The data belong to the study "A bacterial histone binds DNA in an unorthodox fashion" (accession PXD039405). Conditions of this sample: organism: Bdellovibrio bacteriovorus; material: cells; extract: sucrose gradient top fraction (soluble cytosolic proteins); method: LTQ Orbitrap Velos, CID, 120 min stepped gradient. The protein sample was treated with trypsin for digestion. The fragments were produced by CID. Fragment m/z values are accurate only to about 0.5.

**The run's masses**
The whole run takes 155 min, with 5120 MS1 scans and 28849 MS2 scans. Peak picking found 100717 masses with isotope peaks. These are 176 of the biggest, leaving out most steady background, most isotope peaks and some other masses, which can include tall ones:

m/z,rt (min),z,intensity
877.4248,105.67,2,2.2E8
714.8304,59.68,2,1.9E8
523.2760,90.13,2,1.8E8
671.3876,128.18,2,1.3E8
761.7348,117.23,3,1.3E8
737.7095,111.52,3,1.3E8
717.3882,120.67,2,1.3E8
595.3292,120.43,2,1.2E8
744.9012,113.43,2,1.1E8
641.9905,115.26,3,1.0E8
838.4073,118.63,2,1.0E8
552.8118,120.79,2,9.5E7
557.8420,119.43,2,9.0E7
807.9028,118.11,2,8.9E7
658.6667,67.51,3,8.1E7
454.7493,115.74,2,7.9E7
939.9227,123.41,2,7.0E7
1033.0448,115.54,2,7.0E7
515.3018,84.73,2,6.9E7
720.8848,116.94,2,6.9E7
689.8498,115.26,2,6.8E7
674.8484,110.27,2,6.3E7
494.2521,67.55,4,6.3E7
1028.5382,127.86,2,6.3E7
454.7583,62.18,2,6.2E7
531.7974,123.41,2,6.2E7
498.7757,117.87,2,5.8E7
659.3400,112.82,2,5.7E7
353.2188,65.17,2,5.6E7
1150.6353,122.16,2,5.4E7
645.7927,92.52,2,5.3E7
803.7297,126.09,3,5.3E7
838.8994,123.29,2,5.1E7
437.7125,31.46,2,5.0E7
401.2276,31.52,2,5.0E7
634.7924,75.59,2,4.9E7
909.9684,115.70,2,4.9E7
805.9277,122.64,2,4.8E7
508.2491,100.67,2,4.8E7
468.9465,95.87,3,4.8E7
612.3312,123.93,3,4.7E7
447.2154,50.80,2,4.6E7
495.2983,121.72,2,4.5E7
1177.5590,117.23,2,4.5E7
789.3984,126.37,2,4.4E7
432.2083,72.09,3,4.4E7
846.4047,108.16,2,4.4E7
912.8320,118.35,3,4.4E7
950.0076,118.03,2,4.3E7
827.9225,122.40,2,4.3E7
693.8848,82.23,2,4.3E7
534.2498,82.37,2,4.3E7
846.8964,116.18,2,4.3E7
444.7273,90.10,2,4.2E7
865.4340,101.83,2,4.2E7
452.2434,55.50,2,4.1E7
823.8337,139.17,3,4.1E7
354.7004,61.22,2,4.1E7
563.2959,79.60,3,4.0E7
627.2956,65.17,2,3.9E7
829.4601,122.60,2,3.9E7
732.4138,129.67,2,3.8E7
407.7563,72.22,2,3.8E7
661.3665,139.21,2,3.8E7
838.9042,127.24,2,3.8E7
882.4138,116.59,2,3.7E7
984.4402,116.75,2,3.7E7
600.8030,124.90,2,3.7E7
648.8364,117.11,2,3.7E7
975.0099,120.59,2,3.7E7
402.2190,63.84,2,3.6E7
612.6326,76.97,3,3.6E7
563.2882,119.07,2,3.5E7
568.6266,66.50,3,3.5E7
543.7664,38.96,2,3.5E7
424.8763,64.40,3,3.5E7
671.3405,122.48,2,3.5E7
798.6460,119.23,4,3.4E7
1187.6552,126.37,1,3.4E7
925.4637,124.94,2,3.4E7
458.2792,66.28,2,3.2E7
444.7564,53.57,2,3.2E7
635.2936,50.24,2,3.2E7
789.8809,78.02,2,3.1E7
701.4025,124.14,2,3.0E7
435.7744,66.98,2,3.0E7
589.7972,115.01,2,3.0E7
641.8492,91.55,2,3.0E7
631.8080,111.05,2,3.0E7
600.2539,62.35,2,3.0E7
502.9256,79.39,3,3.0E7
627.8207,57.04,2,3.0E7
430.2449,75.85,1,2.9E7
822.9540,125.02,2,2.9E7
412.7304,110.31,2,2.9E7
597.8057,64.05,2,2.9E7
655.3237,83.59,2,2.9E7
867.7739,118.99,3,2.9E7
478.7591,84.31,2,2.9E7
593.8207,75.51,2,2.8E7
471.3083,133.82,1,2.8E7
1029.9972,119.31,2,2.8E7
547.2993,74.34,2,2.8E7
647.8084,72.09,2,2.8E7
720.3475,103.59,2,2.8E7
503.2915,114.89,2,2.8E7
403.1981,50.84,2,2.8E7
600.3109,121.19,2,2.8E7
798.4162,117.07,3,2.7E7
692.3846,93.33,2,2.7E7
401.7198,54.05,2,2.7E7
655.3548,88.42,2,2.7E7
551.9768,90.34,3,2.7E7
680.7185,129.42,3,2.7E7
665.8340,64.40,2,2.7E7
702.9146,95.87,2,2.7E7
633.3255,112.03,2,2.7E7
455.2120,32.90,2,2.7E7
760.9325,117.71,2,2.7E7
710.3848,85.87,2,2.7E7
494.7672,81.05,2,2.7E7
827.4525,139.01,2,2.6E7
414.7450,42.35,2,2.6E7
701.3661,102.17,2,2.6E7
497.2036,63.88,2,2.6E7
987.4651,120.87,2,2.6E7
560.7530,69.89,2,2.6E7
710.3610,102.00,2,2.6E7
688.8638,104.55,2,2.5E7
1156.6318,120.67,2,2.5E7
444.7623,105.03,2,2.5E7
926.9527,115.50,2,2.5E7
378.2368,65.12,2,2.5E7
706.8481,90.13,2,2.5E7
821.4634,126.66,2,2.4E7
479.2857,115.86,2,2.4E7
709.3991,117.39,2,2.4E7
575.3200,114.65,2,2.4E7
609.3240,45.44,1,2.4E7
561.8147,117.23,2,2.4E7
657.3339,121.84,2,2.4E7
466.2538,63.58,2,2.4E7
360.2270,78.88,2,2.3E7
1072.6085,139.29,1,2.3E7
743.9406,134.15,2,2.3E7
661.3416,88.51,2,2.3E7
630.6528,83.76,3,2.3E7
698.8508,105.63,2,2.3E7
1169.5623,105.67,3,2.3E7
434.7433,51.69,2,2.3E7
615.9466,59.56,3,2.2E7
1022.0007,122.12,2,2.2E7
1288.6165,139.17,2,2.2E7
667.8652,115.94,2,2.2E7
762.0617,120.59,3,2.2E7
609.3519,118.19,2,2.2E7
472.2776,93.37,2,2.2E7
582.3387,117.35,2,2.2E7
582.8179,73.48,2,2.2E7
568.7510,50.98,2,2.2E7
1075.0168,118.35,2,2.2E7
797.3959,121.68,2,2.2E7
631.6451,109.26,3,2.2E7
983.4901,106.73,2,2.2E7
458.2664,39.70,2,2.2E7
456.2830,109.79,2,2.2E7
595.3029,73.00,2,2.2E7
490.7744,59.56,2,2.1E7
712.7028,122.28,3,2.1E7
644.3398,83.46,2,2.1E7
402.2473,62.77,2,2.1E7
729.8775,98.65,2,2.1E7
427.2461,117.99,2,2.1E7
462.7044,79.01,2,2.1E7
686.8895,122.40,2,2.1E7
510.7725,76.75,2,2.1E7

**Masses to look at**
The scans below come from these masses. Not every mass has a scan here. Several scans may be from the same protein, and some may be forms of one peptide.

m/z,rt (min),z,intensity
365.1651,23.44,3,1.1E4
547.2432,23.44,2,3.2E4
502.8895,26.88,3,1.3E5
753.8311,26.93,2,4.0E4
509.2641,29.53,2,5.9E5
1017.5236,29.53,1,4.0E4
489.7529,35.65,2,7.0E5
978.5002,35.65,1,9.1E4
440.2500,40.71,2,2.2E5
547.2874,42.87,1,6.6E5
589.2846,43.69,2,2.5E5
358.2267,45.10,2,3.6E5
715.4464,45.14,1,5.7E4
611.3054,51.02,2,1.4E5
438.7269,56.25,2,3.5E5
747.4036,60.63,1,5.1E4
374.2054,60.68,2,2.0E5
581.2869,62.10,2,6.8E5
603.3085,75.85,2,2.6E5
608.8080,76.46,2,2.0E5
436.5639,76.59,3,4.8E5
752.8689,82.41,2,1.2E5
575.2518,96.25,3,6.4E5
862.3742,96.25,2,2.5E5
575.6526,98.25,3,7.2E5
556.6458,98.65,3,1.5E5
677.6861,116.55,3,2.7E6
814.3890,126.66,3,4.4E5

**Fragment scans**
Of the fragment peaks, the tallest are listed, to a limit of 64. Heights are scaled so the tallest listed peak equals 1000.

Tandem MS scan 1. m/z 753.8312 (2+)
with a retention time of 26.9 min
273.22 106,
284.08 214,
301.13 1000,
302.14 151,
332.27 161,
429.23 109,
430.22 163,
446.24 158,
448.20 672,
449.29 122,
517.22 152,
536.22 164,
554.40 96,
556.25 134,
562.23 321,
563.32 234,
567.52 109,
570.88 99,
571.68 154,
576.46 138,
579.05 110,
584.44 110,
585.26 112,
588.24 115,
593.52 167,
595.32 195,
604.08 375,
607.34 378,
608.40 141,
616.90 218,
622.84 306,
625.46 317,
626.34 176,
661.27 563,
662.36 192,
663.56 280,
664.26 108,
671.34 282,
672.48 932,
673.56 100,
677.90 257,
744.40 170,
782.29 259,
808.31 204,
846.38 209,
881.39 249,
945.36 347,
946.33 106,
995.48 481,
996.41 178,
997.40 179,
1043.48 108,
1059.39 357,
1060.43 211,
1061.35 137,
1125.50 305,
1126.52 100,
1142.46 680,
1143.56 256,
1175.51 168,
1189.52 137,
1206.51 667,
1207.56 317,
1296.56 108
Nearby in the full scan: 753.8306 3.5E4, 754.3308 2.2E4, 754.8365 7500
Sequence: YHFNHM[+15.9949]GSANGQK, near certain
Peak annotations:
y3 +GQK	332.27
y4 +N	446.24
y5 +A	517.22
y7 +GS	661.27
y8 +M[+15.9949]	808.31
y9 +H	945.36
y10 +N	1059.39
y11 +F	1206.51
y12²⁺ +H	672.48
b2 +YH	301.13
b3 +F	448.20
b4 +N	562.23
b6 +HM[+15.9949]	846.38
b10	1175.51
b10²⁺	588.24
b11²⁺ +G	616.90
y11-NH3	1189.52
b3-H2O	430.22
b9-H2O	1043.48
a5	671.34
y6 or y11²⁺	604.08
b3 iso1	449.29
y7 iso1	662.36
y9 iso1	946.33
y10 iso1	1060.43
y11 iso1	1207.56

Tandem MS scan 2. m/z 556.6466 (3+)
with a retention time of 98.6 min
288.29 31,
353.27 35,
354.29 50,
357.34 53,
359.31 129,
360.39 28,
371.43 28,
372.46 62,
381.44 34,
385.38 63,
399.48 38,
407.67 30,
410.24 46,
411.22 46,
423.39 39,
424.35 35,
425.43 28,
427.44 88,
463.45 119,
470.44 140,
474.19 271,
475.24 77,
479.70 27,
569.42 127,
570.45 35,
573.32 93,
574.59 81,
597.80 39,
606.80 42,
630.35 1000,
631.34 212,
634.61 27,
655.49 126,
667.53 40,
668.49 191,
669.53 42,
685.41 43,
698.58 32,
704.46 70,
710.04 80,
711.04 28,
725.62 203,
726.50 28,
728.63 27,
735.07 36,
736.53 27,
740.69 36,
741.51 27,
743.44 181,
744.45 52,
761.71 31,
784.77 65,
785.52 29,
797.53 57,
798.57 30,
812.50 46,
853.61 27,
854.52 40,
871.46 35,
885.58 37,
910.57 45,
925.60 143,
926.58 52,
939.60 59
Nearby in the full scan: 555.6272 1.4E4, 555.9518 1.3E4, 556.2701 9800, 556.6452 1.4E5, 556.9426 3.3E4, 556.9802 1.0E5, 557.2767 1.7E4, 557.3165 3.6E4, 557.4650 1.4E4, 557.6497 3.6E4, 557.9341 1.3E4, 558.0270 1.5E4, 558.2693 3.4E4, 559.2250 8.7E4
Sequence: VKDIIVEQLGVDPDK, near certain
Peak annotations:
y3 +PDK	359.31
y4 +D	474.19
y5 +V	573.32
y6 +G	630.35
y7 +L	743.44
y8 +Q	871.46
b5	569.42
b6 +V	668.49
b7 +E	797.53
b8 +Q	925.60
b8²⁺	463.45
b12²⁺	655.49
y8-H2O²⁺	427.44
y3 iso1	360.39
y4 iso1	475.24
b5 iso1	570.45
y6 iso1	631.34
b6 iso1	669.53
y7 iso1	744.45
b7 iso1	798.57
b8 iso1	926.58

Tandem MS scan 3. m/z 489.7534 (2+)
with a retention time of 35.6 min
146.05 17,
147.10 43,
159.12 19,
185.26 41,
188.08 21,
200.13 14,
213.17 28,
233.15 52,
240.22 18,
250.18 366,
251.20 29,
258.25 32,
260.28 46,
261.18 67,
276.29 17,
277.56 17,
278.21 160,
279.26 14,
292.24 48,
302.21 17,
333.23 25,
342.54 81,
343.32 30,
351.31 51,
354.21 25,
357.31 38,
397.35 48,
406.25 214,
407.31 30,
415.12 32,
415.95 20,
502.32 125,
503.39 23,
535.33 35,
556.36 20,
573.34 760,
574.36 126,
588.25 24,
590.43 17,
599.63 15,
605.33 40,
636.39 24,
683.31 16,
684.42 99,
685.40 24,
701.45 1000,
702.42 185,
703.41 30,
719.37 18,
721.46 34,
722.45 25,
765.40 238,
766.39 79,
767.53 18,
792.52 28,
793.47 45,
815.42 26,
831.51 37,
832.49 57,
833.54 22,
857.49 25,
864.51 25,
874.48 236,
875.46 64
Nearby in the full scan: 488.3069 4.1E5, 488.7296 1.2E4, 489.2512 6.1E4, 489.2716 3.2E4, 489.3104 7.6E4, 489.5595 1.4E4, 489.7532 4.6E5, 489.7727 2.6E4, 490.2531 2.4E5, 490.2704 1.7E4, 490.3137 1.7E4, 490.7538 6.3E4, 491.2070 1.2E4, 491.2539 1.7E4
Sequence: NYQAQNLK, near certain
Peak annotations:
y1 +K	147.10
y2 +L	260.28
y4 +QN	502.32
y5 +A	573.34
y6 +Q	701.45
y7 +Y	864.51
b2 +NY	278.21
b3 +Q	406.25
b5 +AQ	605.33
b6 +N	719.37
b7 +L	832.49
y3-NH3	357.31
y5-NH3	556.36
y6-NH3	684.42
b2-NH3	261.18
b5-NH3	588.25
b7-NH3	815.42
a2	250.18
b3 iso1	407.31
y4 iso1	503.39
y5 iso1	574.36
y6-NH3 iso1	685.40
y6 iso1	702.42
b7 iso1	833.54

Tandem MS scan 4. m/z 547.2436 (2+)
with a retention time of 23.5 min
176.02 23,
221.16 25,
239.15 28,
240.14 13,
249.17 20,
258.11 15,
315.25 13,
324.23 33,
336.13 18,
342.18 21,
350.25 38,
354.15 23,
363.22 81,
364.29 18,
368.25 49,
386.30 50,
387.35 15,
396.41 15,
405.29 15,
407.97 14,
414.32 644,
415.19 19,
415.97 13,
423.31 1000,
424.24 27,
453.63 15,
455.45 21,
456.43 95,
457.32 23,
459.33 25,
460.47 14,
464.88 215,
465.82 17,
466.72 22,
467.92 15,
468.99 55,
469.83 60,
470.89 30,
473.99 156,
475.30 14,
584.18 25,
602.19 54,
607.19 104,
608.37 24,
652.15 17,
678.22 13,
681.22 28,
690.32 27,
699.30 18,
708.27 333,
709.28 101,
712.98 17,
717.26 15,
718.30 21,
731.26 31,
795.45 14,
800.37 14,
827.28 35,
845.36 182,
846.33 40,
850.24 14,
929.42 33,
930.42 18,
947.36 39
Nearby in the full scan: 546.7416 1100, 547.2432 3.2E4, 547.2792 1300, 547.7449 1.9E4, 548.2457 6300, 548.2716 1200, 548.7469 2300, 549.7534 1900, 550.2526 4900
Sequence: FTHTDESEK, near certain
Peak annotations:
y3 +SEK	363.22
y5 +DE	607.19
y6 +T	708.27
y7 +H	845.36
y7²⁺	423.31
b2 +FT	249.17
b3 +H	386.30
b5 +TD	602.19
b6 +E	731.26
b8 +SE	947.36
y6-H2O	690.32
y7-H2O	827.28
y7-H2O²⁺	414.32
y8-H2O²⁺	464.88
b3-H2O	368.25
b5-H2O	584.18
a2	221.16
y8²⁺ or b8²⁺	473.99
y3 iso1	364.29
b3 iso1	387.35
y5 iso1	608.37
y6 iso1	709.28
y7 iso1	846.33

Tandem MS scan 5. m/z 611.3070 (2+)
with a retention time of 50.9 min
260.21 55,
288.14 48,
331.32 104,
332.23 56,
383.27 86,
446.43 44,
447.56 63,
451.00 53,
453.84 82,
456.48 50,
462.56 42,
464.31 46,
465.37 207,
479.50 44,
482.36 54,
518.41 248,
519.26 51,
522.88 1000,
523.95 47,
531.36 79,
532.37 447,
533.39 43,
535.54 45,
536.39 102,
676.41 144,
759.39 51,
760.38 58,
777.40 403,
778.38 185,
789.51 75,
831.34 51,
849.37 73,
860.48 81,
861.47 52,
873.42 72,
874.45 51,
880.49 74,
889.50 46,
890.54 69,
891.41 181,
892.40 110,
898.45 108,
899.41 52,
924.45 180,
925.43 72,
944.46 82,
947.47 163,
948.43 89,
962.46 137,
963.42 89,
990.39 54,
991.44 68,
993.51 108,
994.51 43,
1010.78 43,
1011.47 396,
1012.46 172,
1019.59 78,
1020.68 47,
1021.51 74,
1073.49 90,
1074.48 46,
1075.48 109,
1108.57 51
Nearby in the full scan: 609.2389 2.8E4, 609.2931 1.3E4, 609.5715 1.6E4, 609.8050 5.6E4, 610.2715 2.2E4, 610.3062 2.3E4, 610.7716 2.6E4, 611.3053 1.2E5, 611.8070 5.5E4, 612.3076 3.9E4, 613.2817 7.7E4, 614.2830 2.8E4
Sequence: LPSM[+15.9949]TESEAIK, near certain
Peak annotations:
y2 +IK	260.21
y3 +A	331.32
y6 +ESE	676.41
y7 +T	777.40
y8 +M[+15.9949]	924.45
y9 +S	1011.47
y10 +P	1108.57
b8	891.41
b9 +A	962.46
b10 +I	1075.48
y7-H2O	759.39
y7-NH3	760.38
y8-H2O²⁺	453.84
y9-H2O	993.51
b8-H2O	873.42
b9-H2O	944.46
y7 iso1	778.38
b8-H2O iso1	874.45
b8 iso1	892.40
y8 iso1	925.43
b9 iso1	963.42
y9 iso1	1012.46

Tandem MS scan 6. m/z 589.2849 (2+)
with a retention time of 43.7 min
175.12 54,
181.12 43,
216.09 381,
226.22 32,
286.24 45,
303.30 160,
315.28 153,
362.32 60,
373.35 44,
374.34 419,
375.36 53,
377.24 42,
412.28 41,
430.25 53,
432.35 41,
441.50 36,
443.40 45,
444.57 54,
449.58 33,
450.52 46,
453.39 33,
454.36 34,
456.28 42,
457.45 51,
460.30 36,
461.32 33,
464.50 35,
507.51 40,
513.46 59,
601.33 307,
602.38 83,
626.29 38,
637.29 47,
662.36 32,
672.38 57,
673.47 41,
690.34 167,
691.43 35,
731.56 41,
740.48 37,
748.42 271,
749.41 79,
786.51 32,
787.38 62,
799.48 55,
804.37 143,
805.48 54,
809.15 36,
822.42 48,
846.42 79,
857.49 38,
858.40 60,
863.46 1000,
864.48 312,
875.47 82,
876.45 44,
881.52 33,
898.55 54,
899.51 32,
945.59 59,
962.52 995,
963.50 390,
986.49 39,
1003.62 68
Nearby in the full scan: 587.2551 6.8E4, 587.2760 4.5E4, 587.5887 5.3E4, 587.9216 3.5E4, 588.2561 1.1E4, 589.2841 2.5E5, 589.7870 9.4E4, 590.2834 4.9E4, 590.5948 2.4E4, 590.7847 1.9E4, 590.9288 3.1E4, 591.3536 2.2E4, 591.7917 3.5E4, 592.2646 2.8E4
Sequence: SQVDM[+15.9949]LNAQR, near certain
Peak annotations:
y1 +R	175.12
y2 +Q	303.30
y3 +A	374.34
y5 +LN	601.33
y6 +M[+15.9949]	748.42
y7 +D	863.46
y8 +V	962.52
b2 +SQ	216.09
b3 +V	315.28
b4 +D	430.25
b6 +M[+15.9949]L	690.34
b7 +N	804.37
b8 +A	875.47
b9 +Q	1003.62
y2-NH3	286.24
y7-NH3	846.42
b4-H2O	412.28
b6-H2O	672.38
b7-NH3	787.38
b8-H2O	857.49
b8-NH3	858.40
b9-NH3	986.49
a6	662.36
y3 iso1	375.36
y5 iso1	602.38
b6 iso1	691.43
y6 iso1	749.41
b7 iso1	805.48
y7 iso1	864.48
b8 iso1	876.45
y8 iso1	963.50

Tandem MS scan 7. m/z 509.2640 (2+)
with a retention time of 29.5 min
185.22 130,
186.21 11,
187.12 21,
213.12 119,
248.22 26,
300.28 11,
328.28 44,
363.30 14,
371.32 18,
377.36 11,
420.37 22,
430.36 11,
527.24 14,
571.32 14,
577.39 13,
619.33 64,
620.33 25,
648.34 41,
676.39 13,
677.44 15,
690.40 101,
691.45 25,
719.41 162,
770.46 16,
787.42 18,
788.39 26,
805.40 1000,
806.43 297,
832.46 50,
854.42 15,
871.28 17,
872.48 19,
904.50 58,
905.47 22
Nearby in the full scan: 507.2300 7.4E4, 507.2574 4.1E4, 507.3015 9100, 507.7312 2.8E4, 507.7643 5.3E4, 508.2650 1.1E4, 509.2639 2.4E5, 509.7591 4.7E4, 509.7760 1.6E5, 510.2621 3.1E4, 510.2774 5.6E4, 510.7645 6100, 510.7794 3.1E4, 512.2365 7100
Sequence: IVDAQNETK, near certain
Peak annotations:
y2 +TK	248.22
y5 +QNE	619.33
y6 +A	690.40
y7 +D	805.40
y8 +V	904.50
b2 +IV	213.12
b3 +D	328.28
b7	770.46
y7-NH3	788.39
a2	185.22
a3	300.28
y5 iso1	620.33
y6 iso1	691.45
y7 iso1	806.43
y8 iso1	905.47

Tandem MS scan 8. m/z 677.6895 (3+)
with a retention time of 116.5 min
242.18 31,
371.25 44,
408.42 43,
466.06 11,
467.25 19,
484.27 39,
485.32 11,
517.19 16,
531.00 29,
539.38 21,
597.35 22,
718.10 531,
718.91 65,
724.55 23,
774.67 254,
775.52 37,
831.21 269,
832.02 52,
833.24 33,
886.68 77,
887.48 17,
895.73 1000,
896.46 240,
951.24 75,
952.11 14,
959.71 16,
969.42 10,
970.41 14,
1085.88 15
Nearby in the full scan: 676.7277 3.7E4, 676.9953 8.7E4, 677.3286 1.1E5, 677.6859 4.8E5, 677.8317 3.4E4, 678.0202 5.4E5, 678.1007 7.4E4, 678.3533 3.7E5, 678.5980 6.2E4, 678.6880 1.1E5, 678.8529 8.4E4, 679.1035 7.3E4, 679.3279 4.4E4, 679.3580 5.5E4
Sequence: IQEIIPDYEDIREIER, very likely
Peak annotations:
y11²⁺	718.10
y12²⁺ +I	774.67
y13²⁺ +I	831.21
y14²⁺ +E	895.73
b2 +IQ	242.18
b3 +E	371.25
b4 +I	484.27
b5 +I	597.35
y14-H2O²⁺	886.68
b4 iso1	485.32

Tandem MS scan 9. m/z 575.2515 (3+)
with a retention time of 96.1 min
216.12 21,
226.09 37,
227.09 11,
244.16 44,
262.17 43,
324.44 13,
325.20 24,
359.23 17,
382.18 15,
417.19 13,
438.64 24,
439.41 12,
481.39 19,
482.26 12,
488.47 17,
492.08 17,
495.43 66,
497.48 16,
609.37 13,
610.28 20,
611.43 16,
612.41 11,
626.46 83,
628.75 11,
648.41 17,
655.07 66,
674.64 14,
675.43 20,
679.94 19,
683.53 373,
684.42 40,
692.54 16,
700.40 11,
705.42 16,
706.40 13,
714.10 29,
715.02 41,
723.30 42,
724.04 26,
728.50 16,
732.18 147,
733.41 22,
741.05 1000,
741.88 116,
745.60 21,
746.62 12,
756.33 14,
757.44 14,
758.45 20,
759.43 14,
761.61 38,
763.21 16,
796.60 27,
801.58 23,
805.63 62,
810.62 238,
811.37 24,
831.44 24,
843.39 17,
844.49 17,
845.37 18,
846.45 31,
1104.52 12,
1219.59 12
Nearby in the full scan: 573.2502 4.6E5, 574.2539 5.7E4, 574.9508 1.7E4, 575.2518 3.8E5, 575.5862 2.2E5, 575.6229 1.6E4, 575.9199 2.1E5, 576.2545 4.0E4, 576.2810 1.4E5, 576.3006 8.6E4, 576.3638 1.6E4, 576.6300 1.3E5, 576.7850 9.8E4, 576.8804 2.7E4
Sequence: NEDGGFDLLDRDDDK, near certain
Peak annotations:
y2 +DK	262.17
y7²⁺	438.64
y8²⁺ +L	495.43
y10²⁺ +FD	626.46
y11²⁺ +G	655.07
y12²⁺ +G	683.53
y13²⁺ +D	741.05
y14²⁺ +E	805.63
b2-H2O	226.09
a2	216.12
b13²⁺ or y13-H2O²⁺	732.18

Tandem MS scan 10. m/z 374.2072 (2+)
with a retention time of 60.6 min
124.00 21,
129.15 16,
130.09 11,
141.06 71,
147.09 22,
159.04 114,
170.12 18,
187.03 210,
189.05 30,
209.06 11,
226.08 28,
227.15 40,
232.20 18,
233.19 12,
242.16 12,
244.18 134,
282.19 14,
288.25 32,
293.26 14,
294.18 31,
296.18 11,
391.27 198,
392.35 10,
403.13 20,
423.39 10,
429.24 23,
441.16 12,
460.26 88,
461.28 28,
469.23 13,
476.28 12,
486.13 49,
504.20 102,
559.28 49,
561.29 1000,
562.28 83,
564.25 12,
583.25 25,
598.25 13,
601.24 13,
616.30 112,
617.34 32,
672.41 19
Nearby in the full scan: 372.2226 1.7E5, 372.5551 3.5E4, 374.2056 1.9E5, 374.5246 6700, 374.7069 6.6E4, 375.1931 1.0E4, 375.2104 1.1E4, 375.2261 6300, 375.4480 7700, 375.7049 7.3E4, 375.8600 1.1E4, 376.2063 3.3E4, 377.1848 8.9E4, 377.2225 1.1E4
Sequence: GEGLFPK, near certain
Peak annotations:
y1 +K	147.09
y2 +P	244.18
y3 +F	391.27
y5 +GL	561.29
b2 +GE	187.03
y2-NH3	227.15
b5-H2O	486.13
b6-H2O	583.25
a2	159.04
b5 or y4	504.20
y3 iso1	392.35
y5 iso1	562.28

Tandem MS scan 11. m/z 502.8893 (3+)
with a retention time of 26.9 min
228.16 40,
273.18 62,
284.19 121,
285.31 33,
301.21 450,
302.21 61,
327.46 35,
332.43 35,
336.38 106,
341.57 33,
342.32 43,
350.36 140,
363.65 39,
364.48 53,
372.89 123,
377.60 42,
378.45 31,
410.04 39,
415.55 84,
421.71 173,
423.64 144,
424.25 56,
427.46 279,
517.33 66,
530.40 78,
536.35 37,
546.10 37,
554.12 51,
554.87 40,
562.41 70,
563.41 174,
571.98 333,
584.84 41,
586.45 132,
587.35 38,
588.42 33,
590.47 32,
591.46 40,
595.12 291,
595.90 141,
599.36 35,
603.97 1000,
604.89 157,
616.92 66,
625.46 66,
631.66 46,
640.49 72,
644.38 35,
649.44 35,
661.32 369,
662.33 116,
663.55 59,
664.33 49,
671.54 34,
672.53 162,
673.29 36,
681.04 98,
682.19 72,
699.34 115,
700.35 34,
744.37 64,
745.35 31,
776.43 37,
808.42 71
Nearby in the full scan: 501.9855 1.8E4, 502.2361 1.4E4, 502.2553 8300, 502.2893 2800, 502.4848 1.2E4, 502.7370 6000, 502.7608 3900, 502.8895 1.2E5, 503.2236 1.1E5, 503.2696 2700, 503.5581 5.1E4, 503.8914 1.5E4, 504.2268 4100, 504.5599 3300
The same neutral mass as scan 1, in a different charge state and at about the same time. Shared peaks include scan 1's b2, y5, y7, y8 and y12²⁺.
Sequence: YHFNHM[+15.9949]GSANGQK, near certain
Peak annotations:
y5	517.33
y7 +GS	661.32
y8 +M[+15.9949]	808.42
y10²⁺ +NH	530.40
y11²⁺ +F	603.97
y12²⁺ +H	672.53
b2 +YH	301.21
b5 +FNH	699.34
b5²⁺	350.36
b6²⁺ +M[+15.9949]	423.64
b12²⁺	681.04
a2	273.18
y7 iso1	662.33
b5 iso1	700.35

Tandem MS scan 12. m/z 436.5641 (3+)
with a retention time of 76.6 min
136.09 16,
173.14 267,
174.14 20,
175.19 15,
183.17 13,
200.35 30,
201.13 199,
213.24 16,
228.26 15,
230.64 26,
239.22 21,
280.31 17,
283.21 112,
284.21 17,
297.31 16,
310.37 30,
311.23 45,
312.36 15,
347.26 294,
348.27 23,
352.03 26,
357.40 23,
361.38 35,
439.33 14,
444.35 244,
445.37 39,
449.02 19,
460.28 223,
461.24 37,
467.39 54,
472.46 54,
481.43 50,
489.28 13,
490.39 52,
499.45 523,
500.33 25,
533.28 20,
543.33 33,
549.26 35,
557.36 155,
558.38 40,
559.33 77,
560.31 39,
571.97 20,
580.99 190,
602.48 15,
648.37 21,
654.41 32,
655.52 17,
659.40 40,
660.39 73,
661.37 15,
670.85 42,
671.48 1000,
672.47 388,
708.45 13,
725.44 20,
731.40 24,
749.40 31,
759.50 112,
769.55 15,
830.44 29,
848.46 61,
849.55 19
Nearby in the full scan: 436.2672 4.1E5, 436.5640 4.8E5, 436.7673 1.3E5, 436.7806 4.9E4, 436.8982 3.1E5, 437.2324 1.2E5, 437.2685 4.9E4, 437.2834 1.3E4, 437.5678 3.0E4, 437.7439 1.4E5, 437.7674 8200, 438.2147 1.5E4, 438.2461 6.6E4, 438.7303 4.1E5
Sequence: FYTHVTVLGDR, near certain
Peak annotations:
y3 +GDR	347.26
y4 +L	460.28
y4²⁺	230.64
y5 +V	559.33
y6 +T	660.39
y7 +V	759.50
y9²⁺ +TH	499.45
y10²⁺ +Y	580.99
b2 +FY	311.23
b4 +TH	549.26
b5 +V	648.37
b6 +T	749.40
b7 +V	848.46
b8²⁺ +L	481.43
b6-H2O	731.40
b7-H2O	830.44
a2	283.21
y4 iso1	461.24
y6 iso1	661.37
b7 iso1	849.55

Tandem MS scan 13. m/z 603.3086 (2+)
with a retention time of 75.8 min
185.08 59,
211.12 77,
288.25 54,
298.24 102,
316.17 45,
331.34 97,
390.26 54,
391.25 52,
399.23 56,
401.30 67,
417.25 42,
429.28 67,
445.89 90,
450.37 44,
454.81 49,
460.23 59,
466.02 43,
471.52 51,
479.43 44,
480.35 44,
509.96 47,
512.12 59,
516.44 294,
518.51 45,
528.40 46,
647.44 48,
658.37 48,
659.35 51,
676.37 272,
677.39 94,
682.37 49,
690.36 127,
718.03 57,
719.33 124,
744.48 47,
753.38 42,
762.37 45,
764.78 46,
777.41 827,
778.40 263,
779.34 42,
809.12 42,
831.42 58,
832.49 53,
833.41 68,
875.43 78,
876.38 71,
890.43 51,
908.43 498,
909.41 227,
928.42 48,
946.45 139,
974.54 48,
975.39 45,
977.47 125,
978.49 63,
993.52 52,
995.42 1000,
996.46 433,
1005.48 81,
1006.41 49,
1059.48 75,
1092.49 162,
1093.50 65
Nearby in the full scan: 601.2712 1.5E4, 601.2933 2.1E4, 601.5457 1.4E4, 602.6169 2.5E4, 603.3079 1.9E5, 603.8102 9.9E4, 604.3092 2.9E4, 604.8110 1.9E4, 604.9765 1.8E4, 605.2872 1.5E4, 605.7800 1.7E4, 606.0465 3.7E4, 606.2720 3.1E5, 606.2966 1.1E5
Relative to scan 5, the neutral mass is about 16.00 Da lighter. Recurring here: that scan's y3, y6 and y7. Moved by the same mass: that scan's b8 to 875.43, b9 to 946.45, b10 to 1059.48, y8 to 908.43, y9 to 995.42.
Sequence: LPSMTESEAIK, near certain
Peak annotations:
y3 +AIK	331.34
y4 +E	460.23
y6 +ES	676.37
y7 +T	777.41
y8 +M	908.43
y8²⁺	454.81
y9 +S	995.42
y10 +P	1092.49
b2 +LP	211.12
b3 +S	298.24
b4 +M	429.28
b8	875.43
b9 +A	946.45
b10 +I	1059.48
y6-H2O	658.37
y8-H2O	890.43
y8-H2O²⁺	445.89
y9-H2O	977.47
b9-H2O	928.42
a4	401.30
y6 iso1	677.39
y7 iso1	778.40
y8 iso1	909.41
y9 iso1	996.46
y10 iso1	1093.50

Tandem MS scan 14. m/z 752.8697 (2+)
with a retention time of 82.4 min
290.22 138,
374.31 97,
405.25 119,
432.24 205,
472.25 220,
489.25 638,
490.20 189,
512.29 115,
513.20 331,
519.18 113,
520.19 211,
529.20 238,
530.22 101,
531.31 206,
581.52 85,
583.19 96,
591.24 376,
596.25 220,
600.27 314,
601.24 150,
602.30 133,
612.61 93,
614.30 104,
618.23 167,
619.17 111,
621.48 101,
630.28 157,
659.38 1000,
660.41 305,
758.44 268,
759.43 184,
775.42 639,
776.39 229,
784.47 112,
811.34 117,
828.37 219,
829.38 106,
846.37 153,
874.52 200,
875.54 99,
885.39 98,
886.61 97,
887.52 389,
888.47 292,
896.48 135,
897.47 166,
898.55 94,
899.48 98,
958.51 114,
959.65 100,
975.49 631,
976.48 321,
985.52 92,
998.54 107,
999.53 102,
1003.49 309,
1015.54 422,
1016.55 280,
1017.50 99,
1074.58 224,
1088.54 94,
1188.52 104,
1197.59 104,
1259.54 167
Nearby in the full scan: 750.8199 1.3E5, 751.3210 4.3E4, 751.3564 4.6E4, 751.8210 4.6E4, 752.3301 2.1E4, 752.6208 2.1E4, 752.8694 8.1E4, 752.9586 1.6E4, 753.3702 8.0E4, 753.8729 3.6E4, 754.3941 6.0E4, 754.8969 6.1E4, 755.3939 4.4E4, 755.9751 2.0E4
Sequence: EVNM[+15.9949]GAEVGIDLNK, near certain
Peak annotations:
y3 +LNK	374.31
y4 +D	489.25
y6 +GI	659.38
y7 +V	758.44
y8 +E	887.52
y9 +A	958.51
y10 +G	1015.54
b4	490.20
b6 +GA	618.23
b8 +EV	846.37
b5-H2O	529.20
b6-H2O	600.27
b8-H2O	828.37
b9-H2O	885.39
a5	519.18
y4-NH3 or b4-H2O	472.25
y10-NH3 or b10-H2O	998.54
y6 iso1	660.41

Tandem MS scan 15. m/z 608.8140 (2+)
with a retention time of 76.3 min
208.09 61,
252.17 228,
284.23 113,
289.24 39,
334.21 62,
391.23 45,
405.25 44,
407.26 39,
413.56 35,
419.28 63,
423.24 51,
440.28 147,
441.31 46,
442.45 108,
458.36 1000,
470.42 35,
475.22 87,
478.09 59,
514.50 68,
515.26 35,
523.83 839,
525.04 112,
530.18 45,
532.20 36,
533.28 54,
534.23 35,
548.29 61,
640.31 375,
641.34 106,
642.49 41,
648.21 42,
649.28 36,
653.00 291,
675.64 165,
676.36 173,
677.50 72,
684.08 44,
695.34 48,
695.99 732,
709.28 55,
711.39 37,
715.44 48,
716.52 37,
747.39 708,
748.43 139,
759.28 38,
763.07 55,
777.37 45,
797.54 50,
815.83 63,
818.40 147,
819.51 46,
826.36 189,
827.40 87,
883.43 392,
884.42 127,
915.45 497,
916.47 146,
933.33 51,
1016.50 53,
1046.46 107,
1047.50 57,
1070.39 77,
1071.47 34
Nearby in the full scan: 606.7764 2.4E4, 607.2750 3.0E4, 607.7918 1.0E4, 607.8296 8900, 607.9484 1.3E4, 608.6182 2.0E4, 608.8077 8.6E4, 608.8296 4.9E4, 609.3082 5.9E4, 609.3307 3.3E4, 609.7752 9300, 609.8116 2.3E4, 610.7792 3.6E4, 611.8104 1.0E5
Sequence: GLYGWAEGVHK, near certain
Peak annotations:
y2 +HK	284.23
y4 +GV	440.28
y6 +AE	640.31
y7 +W	826.36
y8 +G	883.43
y8²⁺	442.45
y9 +Y	1046.46
y9²⁺	523.83
b3 +GLY	334.21
b4 +G	391.23
b6 +WA	648.21
b7 +E	777.37
b9 +GV	933.33
b10 +H	1070.39
y4-NH3	423.24
b7-H2O	759.28
b9-H2O	915.45
y4 iso1	441.31
y6 iso1	641.34
y7 iso1	827.40
y8 iso1	884.42
b9-H2O iso1	916.47
y9 iso1	1047.50
b10 iso1	1071.47

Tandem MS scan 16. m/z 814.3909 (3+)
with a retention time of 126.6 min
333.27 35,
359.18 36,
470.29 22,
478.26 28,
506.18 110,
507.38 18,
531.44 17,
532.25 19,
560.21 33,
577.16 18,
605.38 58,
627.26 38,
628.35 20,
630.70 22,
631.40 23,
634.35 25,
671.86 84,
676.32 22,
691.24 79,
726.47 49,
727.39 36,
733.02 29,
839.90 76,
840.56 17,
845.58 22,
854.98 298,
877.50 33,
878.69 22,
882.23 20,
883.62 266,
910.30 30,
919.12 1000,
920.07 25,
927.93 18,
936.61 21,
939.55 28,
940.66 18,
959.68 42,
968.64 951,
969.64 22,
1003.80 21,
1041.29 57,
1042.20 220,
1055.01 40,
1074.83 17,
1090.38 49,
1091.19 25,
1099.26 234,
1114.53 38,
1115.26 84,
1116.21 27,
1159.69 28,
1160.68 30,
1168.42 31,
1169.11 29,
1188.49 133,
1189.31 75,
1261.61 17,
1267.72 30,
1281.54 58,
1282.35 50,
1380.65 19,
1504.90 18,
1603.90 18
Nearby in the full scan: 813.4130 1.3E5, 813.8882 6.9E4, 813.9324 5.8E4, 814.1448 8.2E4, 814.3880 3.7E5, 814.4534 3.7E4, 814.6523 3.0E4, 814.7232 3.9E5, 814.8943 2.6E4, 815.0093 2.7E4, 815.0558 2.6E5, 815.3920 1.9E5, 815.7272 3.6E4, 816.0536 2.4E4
Sequence: DENFVASNLALGSEFHYVDWK, near certain
Peak annotations:
y2 +WK	333.27
y10	1267.72
y10²⁺	634.35
y11 +L	1380.65
y12²⁺ +A	726.47
y14²⁺ +NL	839.90
y15²⁺ +S	883.62
y16²⁺ +A	919.12
y17²⁺ +V	968.64
y18²⁺ +F	1042.20
y19²⁺ +N	1099.26
b3 +DEN	359.18
b4 +F	506.18
b5 +V	605.38
b6 +A	676.32
b8 +SN	877.50
b19²⁺	1055.01
a4	478.26
b8 iso1	878.69

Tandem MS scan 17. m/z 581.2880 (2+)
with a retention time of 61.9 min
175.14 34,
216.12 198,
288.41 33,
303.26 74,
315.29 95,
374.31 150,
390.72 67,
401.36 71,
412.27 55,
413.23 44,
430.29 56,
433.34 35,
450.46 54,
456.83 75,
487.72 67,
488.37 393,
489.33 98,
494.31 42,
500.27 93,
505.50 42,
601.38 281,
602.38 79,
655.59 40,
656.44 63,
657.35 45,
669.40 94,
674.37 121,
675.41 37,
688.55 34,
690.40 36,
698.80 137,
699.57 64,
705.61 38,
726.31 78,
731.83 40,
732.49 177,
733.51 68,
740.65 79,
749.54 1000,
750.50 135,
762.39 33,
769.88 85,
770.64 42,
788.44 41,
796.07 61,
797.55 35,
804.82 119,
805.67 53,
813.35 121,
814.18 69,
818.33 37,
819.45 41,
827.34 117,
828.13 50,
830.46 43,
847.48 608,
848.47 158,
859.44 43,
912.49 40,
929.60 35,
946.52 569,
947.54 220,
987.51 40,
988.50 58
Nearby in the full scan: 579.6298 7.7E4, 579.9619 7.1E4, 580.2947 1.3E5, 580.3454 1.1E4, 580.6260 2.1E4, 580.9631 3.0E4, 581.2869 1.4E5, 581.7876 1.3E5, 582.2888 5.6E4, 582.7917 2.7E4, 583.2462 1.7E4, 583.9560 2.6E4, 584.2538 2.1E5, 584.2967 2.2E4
Against scan 6, this peptide measures about 15.99 Da lighter. Recurring here: scan 6's b2, b3, b4, y1, y2, y3 and y5. Shifted by that mass: that scan's b6 to 674.37, b7 to 788.44, b8 to 859.44, b9 to 987.51, y6 to 732.49.
Sequence: SQVDMLNAQR, near certain
Peak annotations:
y1 +R	175.14
y2 +Q	303.26
y3 +A	374.31
y4 +N	488.37
y5 +L	601.38
y6 +M	732.49
y7 +D	847.48
y8 +V	946.52
b2 +SQ	216.12
b3 +V	315.29
b4 +D	430.29
b6 +ML	674.37
b7 +N	788.44
b8 +A	859.44
b9 +Q	987.51
y7-NH3	830.46
y8-NH3	929.60
b4-H2O	412.27
b6-H2O	656.44
y4 iso1	489.33
y5 iso1	602.38
b6 iso1	675.41
y6 iso1	733.51
y7 iso1	848.47
y8 iso1	947.54

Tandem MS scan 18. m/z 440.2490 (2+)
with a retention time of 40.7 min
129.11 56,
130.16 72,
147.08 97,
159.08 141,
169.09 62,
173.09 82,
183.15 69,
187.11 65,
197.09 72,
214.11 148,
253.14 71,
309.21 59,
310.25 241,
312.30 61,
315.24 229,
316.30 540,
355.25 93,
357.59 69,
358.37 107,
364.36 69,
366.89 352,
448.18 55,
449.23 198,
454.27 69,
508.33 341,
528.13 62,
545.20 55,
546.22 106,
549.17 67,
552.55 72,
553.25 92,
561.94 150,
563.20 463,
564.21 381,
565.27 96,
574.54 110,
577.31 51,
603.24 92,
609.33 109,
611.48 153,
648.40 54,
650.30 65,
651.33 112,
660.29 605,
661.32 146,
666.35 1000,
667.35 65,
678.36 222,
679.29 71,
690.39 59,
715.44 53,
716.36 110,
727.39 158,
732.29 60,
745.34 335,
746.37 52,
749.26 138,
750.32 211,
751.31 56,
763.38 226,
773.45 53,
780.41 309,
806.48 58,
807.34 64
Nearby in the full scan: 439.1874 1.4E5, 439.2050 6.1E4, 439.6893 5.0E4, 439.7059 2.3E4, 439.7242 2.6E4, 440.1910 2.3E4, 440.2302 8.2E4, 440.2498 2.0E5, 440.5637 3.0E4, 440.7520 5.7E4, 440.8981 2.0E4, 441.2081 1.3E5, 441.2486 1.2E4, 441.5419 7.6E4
Sequence: VNGTVVYK, near certain
Peak annotations:
y1 +K	147.08
y2 +Y	310.25
y4 +VV	508.33
y5 +T	609.33
y6 +G	666.35
y7 +N	780.41
b2 +VN	214.11
y1-H2O	129.11
y1-NH3	130.16
y6-H2O	648.40
y7-NH3	763.38
b2-NH3	197.09
b3-H2O	253.14
b4-NH3	355.25
b5-NH3	454.27
b6-NH3	553.25
b7-H2O	715.44
b7-NH3	716.36
y6 iso1	667.35

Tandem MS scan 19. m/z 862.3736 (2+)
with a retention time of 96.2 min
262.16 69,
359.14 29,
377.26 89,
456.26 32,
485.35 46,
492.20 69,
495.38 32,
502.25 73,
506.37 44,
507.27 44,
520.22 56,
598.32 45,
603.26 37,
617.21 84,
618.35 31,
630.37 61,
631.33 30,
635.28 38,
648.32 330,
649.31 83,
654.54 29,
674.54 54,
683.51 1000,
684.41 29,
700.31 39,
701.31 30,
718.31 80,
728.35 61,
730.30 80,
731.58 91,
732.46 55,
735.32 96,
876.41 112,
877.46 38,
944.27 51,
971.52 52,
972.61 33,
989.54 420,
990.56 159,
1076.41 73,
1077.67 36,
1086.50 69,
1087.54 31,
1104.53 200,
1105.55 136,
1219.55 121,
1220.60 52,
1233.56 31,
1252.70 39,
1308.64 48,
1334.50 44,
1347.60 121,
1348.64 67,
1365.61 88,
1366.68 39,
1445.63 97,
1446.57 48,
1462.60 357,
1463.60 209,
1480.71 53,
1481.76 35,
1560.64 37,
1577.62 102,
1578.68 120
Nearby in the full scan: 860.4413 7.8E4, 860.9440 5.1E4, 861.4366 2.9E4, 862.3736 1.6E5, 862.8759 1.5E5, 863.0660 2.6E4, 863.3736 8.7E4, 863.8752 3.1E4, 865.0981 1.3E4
Same neutral mass as scan 9, at another charge and at about the same time. The peaks in common include that scan's y2, y8²⁺ and y12²⁺.
Sequence: NEDGGFDLLDRDDDK, near certain
Peak annotations:
y2 +DK	262.16
y3 +D	377.26
y4 +D	492.20
y5 +R	648.32
y7 +LD	876.41
y8 +L	989.54
y8²⁺	495.38
y9 +D	1104.53
y11 +GF	1308.64
y12 +G	1365.61
y12²⁺	683.51
y13 +D	1480.71
b7	735.32
b10 +LLD	1076.41
b12 +RD	1347.60
b13 +D	1462.60
b14 +D	1577.62
y5-H2O	630.37
y8-H2O	971.52
y9-H2O	1086.50
y10-H2O	1233.56
b5-NH3	456.26
b6-NH3	603.26
b7-NH3	718.31
b13-NH3	1445.63
b14-NH3	1560.64
y10-H2O²⁺ or b11²⁺	617.21
y5 iso1	649.31
y7 iso1	877.46
y8-H2O iso1	972.61
y8 iso1	990.56
y9 iso1	1105.55
y12 iso1	1366.68
b13-NH3 iso1	1446.57
y13 iso1	1481.76
b14 iso1	1578.68

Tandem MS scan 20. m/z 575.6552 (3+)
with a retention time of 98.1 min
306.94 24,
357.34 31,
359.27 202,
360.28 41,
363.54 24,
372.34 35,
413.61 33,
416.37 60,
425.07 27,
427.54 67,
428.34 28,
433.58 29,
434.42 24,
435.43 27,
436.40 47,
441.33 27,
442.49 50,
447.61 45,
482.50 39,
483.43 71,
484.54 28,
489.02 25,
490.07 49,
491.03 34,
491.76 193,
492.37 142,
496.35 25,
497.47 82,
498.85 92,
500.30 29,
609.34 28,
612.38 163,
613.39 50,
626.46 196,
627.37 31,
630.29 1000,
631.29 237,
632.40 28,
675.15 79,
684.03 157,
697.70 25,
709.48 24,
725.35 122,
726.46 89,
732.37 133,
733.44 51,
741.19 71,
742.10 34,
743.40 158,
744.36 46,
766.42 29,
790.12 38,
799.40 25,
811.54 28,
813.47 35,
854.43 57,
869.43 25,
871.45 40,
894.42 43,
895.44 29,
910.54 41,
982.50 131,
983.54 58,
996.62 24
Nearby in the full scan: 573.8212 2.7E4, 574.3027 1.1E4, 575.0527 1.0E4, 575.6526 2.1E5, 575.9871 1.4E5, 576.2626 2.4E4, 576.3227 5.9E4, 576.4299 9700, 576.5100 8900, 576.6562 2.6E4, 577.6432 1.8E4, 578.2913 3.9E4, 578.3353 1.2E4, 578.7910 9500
Against scan 2, the neutral mass is about 57.03 Da heavier. Shared peaks include that scan's y3, y6, y7 and y8. Moved by the same mass, divided by the ion's charge: scan 2's b6 to 725.35, b8 to 982.50, b12²⁺ to 684.03.
Sequence: VK[+57.0215]DIIVEQLGVDPDK, likely; or VKD[+57.0215]IIVEQLGVDPDK, long shot
Peak annotations, taking the likeliest candidate:
y3 +PDK	359.27
y6 +GVD	630.29
y7 +L	743.40
y8 +Q	871.45
y8²⁺	436.40
y14²⁺	813.47
b6	725.35
b8 +EQ	982.50
b12²⁺	684.03
b13²⁺ +P	732.37
y6-H2O	612.38
b8²⁺ or y9-H2O²⁺	491.76
b5 or b11²⁺	626.46
y3 iso1	360.28
y6-H2O iso1	613.39
y6 iso1	631.29
y7 iso1	744.36
b8 iso1	983.54

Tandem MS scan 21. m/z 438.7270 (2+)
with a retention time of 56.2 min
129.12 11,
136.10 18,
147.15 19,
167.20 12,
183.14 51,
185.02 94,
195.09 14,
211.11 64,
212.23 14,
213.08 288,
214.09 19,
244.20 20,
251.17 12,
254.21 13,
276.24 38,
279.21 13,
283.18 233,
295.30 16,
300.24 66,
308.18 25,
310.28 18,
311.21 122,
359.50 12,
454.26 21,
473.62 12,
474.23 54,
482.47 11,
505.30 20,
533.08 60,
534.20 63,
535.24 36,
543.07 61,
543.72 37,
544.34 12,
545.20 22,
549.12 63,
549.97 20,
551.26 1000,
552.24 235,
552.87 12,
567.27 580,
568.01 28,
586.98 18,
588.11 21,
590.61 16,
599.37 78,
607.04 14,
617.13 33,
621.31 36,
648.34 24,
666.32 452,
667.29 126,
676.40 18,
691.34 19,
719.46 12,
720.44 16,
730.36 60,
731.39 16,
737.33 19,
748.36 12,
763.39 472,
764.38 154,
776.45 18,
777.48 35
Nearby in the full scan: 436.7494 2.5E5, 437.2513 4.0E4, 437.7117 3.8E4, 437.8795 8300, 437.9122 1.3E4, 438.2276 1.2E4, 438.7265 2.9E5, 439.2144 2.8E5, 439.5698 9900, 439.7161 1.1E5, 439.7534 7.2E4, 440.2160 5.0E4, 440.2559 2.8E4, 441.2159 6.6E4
Sequence: LPDPSGYK, near certain
Peak annotations:
y4	454.26
y5 +P	551.26
y5²⁺	276.24
y6 +D	666.32
y7 +P	763.39
b2 +LP	211.11
b6	567.27
b7 +Y	730.36
y5-NH3	534.20
y6-H2O	648.34
b3-H2O	308.18
a2	183.14
y5 iso1	552.24
y6 iso1	667.29
b7 iso1	731.39
y7 iso1	764.38

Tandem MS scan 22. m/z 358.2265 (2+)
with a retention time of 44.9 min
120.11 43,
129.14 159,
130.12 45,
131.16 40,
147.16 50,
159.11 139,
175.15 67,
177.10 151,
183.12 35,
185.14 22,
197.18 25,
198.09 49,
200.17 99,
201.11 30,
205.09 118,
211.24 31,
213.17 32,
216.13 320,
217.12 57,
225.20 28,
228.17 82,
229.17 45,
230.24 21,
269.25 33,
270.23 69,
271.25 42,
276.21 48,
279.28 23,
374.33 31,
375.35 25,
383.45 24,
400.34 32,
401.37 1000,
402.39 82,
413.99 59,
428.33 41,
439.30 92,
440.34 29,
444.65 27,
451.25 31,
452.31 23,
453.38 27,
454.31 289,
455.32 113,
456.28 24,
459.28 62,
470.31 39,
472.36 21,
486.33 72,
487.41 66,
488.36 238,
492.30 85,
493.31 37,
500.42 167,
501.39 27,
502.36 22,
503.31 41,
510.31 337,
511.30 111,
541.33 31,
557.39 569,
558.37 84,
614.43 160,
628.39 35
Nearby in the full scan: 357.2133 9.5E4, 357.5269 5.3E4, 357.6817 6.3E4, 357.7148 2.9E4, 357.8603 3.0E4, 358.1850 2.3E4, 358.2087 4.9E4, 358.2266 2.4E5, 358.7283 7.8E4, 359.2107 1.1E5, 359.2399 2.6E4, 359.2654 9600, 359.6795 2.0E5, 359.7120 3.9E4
Sequence: TGGVILR, near certain
Peak annotations:
y1 +R	175.15
y3 +IL	401.37
y4 +V	500.42
y5 +G	557.39
y6 +G	614.43
b2 +TG	159.11
b3 +G	216.13
b5 +VI	428.33
b6 +L	541.33
y2-H2O	270.23
b3-H2O	198.09
y3 iso1	402.39
y4 iso1	501.39
y5 iso1	558.37

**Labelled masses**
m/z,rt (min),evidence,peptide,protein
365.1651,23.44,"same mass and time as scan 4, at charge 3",FTHTDESEK,lolE
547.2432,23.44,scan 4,FTHTDESEK,lolE
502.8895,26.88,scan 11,YHFNHM[+15.9949]GSANGQK,lolE
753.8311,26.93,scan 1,YHFNHM[+15.9949]GSANGQK,lolE
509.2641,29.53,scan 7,IVDAQNETK,FHA domain-containing protein (Q6MQJ2)
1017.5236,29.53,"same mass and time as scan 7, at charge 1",IVDAQNETK,FHA domain-containing protein (Q6MQJ2)
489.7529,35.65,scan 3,NYQAQNLK,FHA domain-containing protein (Q6MQJ2)
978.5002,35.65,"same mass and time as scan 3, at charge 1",NYQAQNLK,FHA domain-containing protein (Q6MQJ2)
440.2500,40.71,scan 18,VNGTVVYK,lolE
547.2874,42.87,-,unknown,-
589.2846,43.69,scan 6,SQVDM[+15.9949]LNAQR,FHA domain-containing protein (Q6MQJ2)
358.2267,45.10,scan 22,TGGVILR,Lipoprotein (Q6MRM5)
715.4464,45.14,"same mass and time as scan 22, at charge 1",TGGVILR,Lipoprotein (Q6MRM5)
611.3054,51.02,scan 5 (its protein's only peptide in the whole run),LPSM[+15.9949]TESEAIK,Putative arsenate reductase (Q6MQV1) (rests on one peptide)
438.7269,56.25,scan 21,LPDPSGYK,FHA domain-containing protein (Q6MQJ2)
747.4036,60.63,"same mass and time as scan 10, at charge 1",GEGLFPK,lolE
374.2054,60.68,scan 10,GEGLFPK,lolE
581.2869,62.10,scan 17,SQVDMLNAQR,FHA domain-containing protein (Q6MQJ2)
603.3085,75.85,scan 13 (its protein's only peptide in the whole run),LPSMTESEAIK,Putative arsenate reductase (Q6MQV1) (rests on one peptide)
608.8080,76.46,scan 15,GLYGWAEGVHK,FHA domain-containing protein (Q6MQJ2)
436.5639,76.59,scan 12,FYTHVTVLGDR,Lipoprotein (Q6MRM5)
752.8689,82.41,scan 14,EVNM[+15.9949]GAEVGIDLNK,Transporter (Q6MM98)
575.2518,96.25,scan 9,NEDGGFDLLDRDDDK,Lipoprotein (Q6MRM5)
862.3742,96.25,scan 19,NEDGGFDLLDRDDDK,Lipoprotein (Q6MRM5)
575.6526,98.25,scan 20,VK[+57.0215]DIIVEQLGVDPDK (uncertain),"acpP, if the peptide is right"
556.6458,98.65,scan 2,VKDIIVEQLGVDPDK,acpP
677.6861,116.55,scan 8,IQEIIPDYEDIREIER,FHA domain-containing protein (Q6MQJ2)
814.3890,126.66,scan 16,DENFVASNLALGSEFHYVDWK,Transporter (Q6MM98)

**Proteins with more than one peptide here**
- Scans 1, 4, 10, 11 and 18: 4 peptides of ABC-type transporter involved in lipoprotein release (lolE, Q6MIL7). These scans cover residues 139-151, 189-196, 209-217 and 255-261 of its 264 residues.
- Scans 3, 6, 7, 8, 15, 17 and 21: 6 peptides of FHA domain-containing protein (Bd0474, Q6MQJ2). These scans cover residues 146-154, 399-414, 485-494, 513-523, 542-549 and 577-584 of its 674 residues.
- Scans 9, 12, 19 and 22: 3 peptides of Lipoprotein (Bd0050, Q6MRM5). These scans cover residues 22-28, 80-90 and 105-119 of its 147 residues.
- Scans 14 and 16: 2 peptides of Transporter (Bd1738, Q6MM98). These scans cover residues 149-183 of its 204 residues.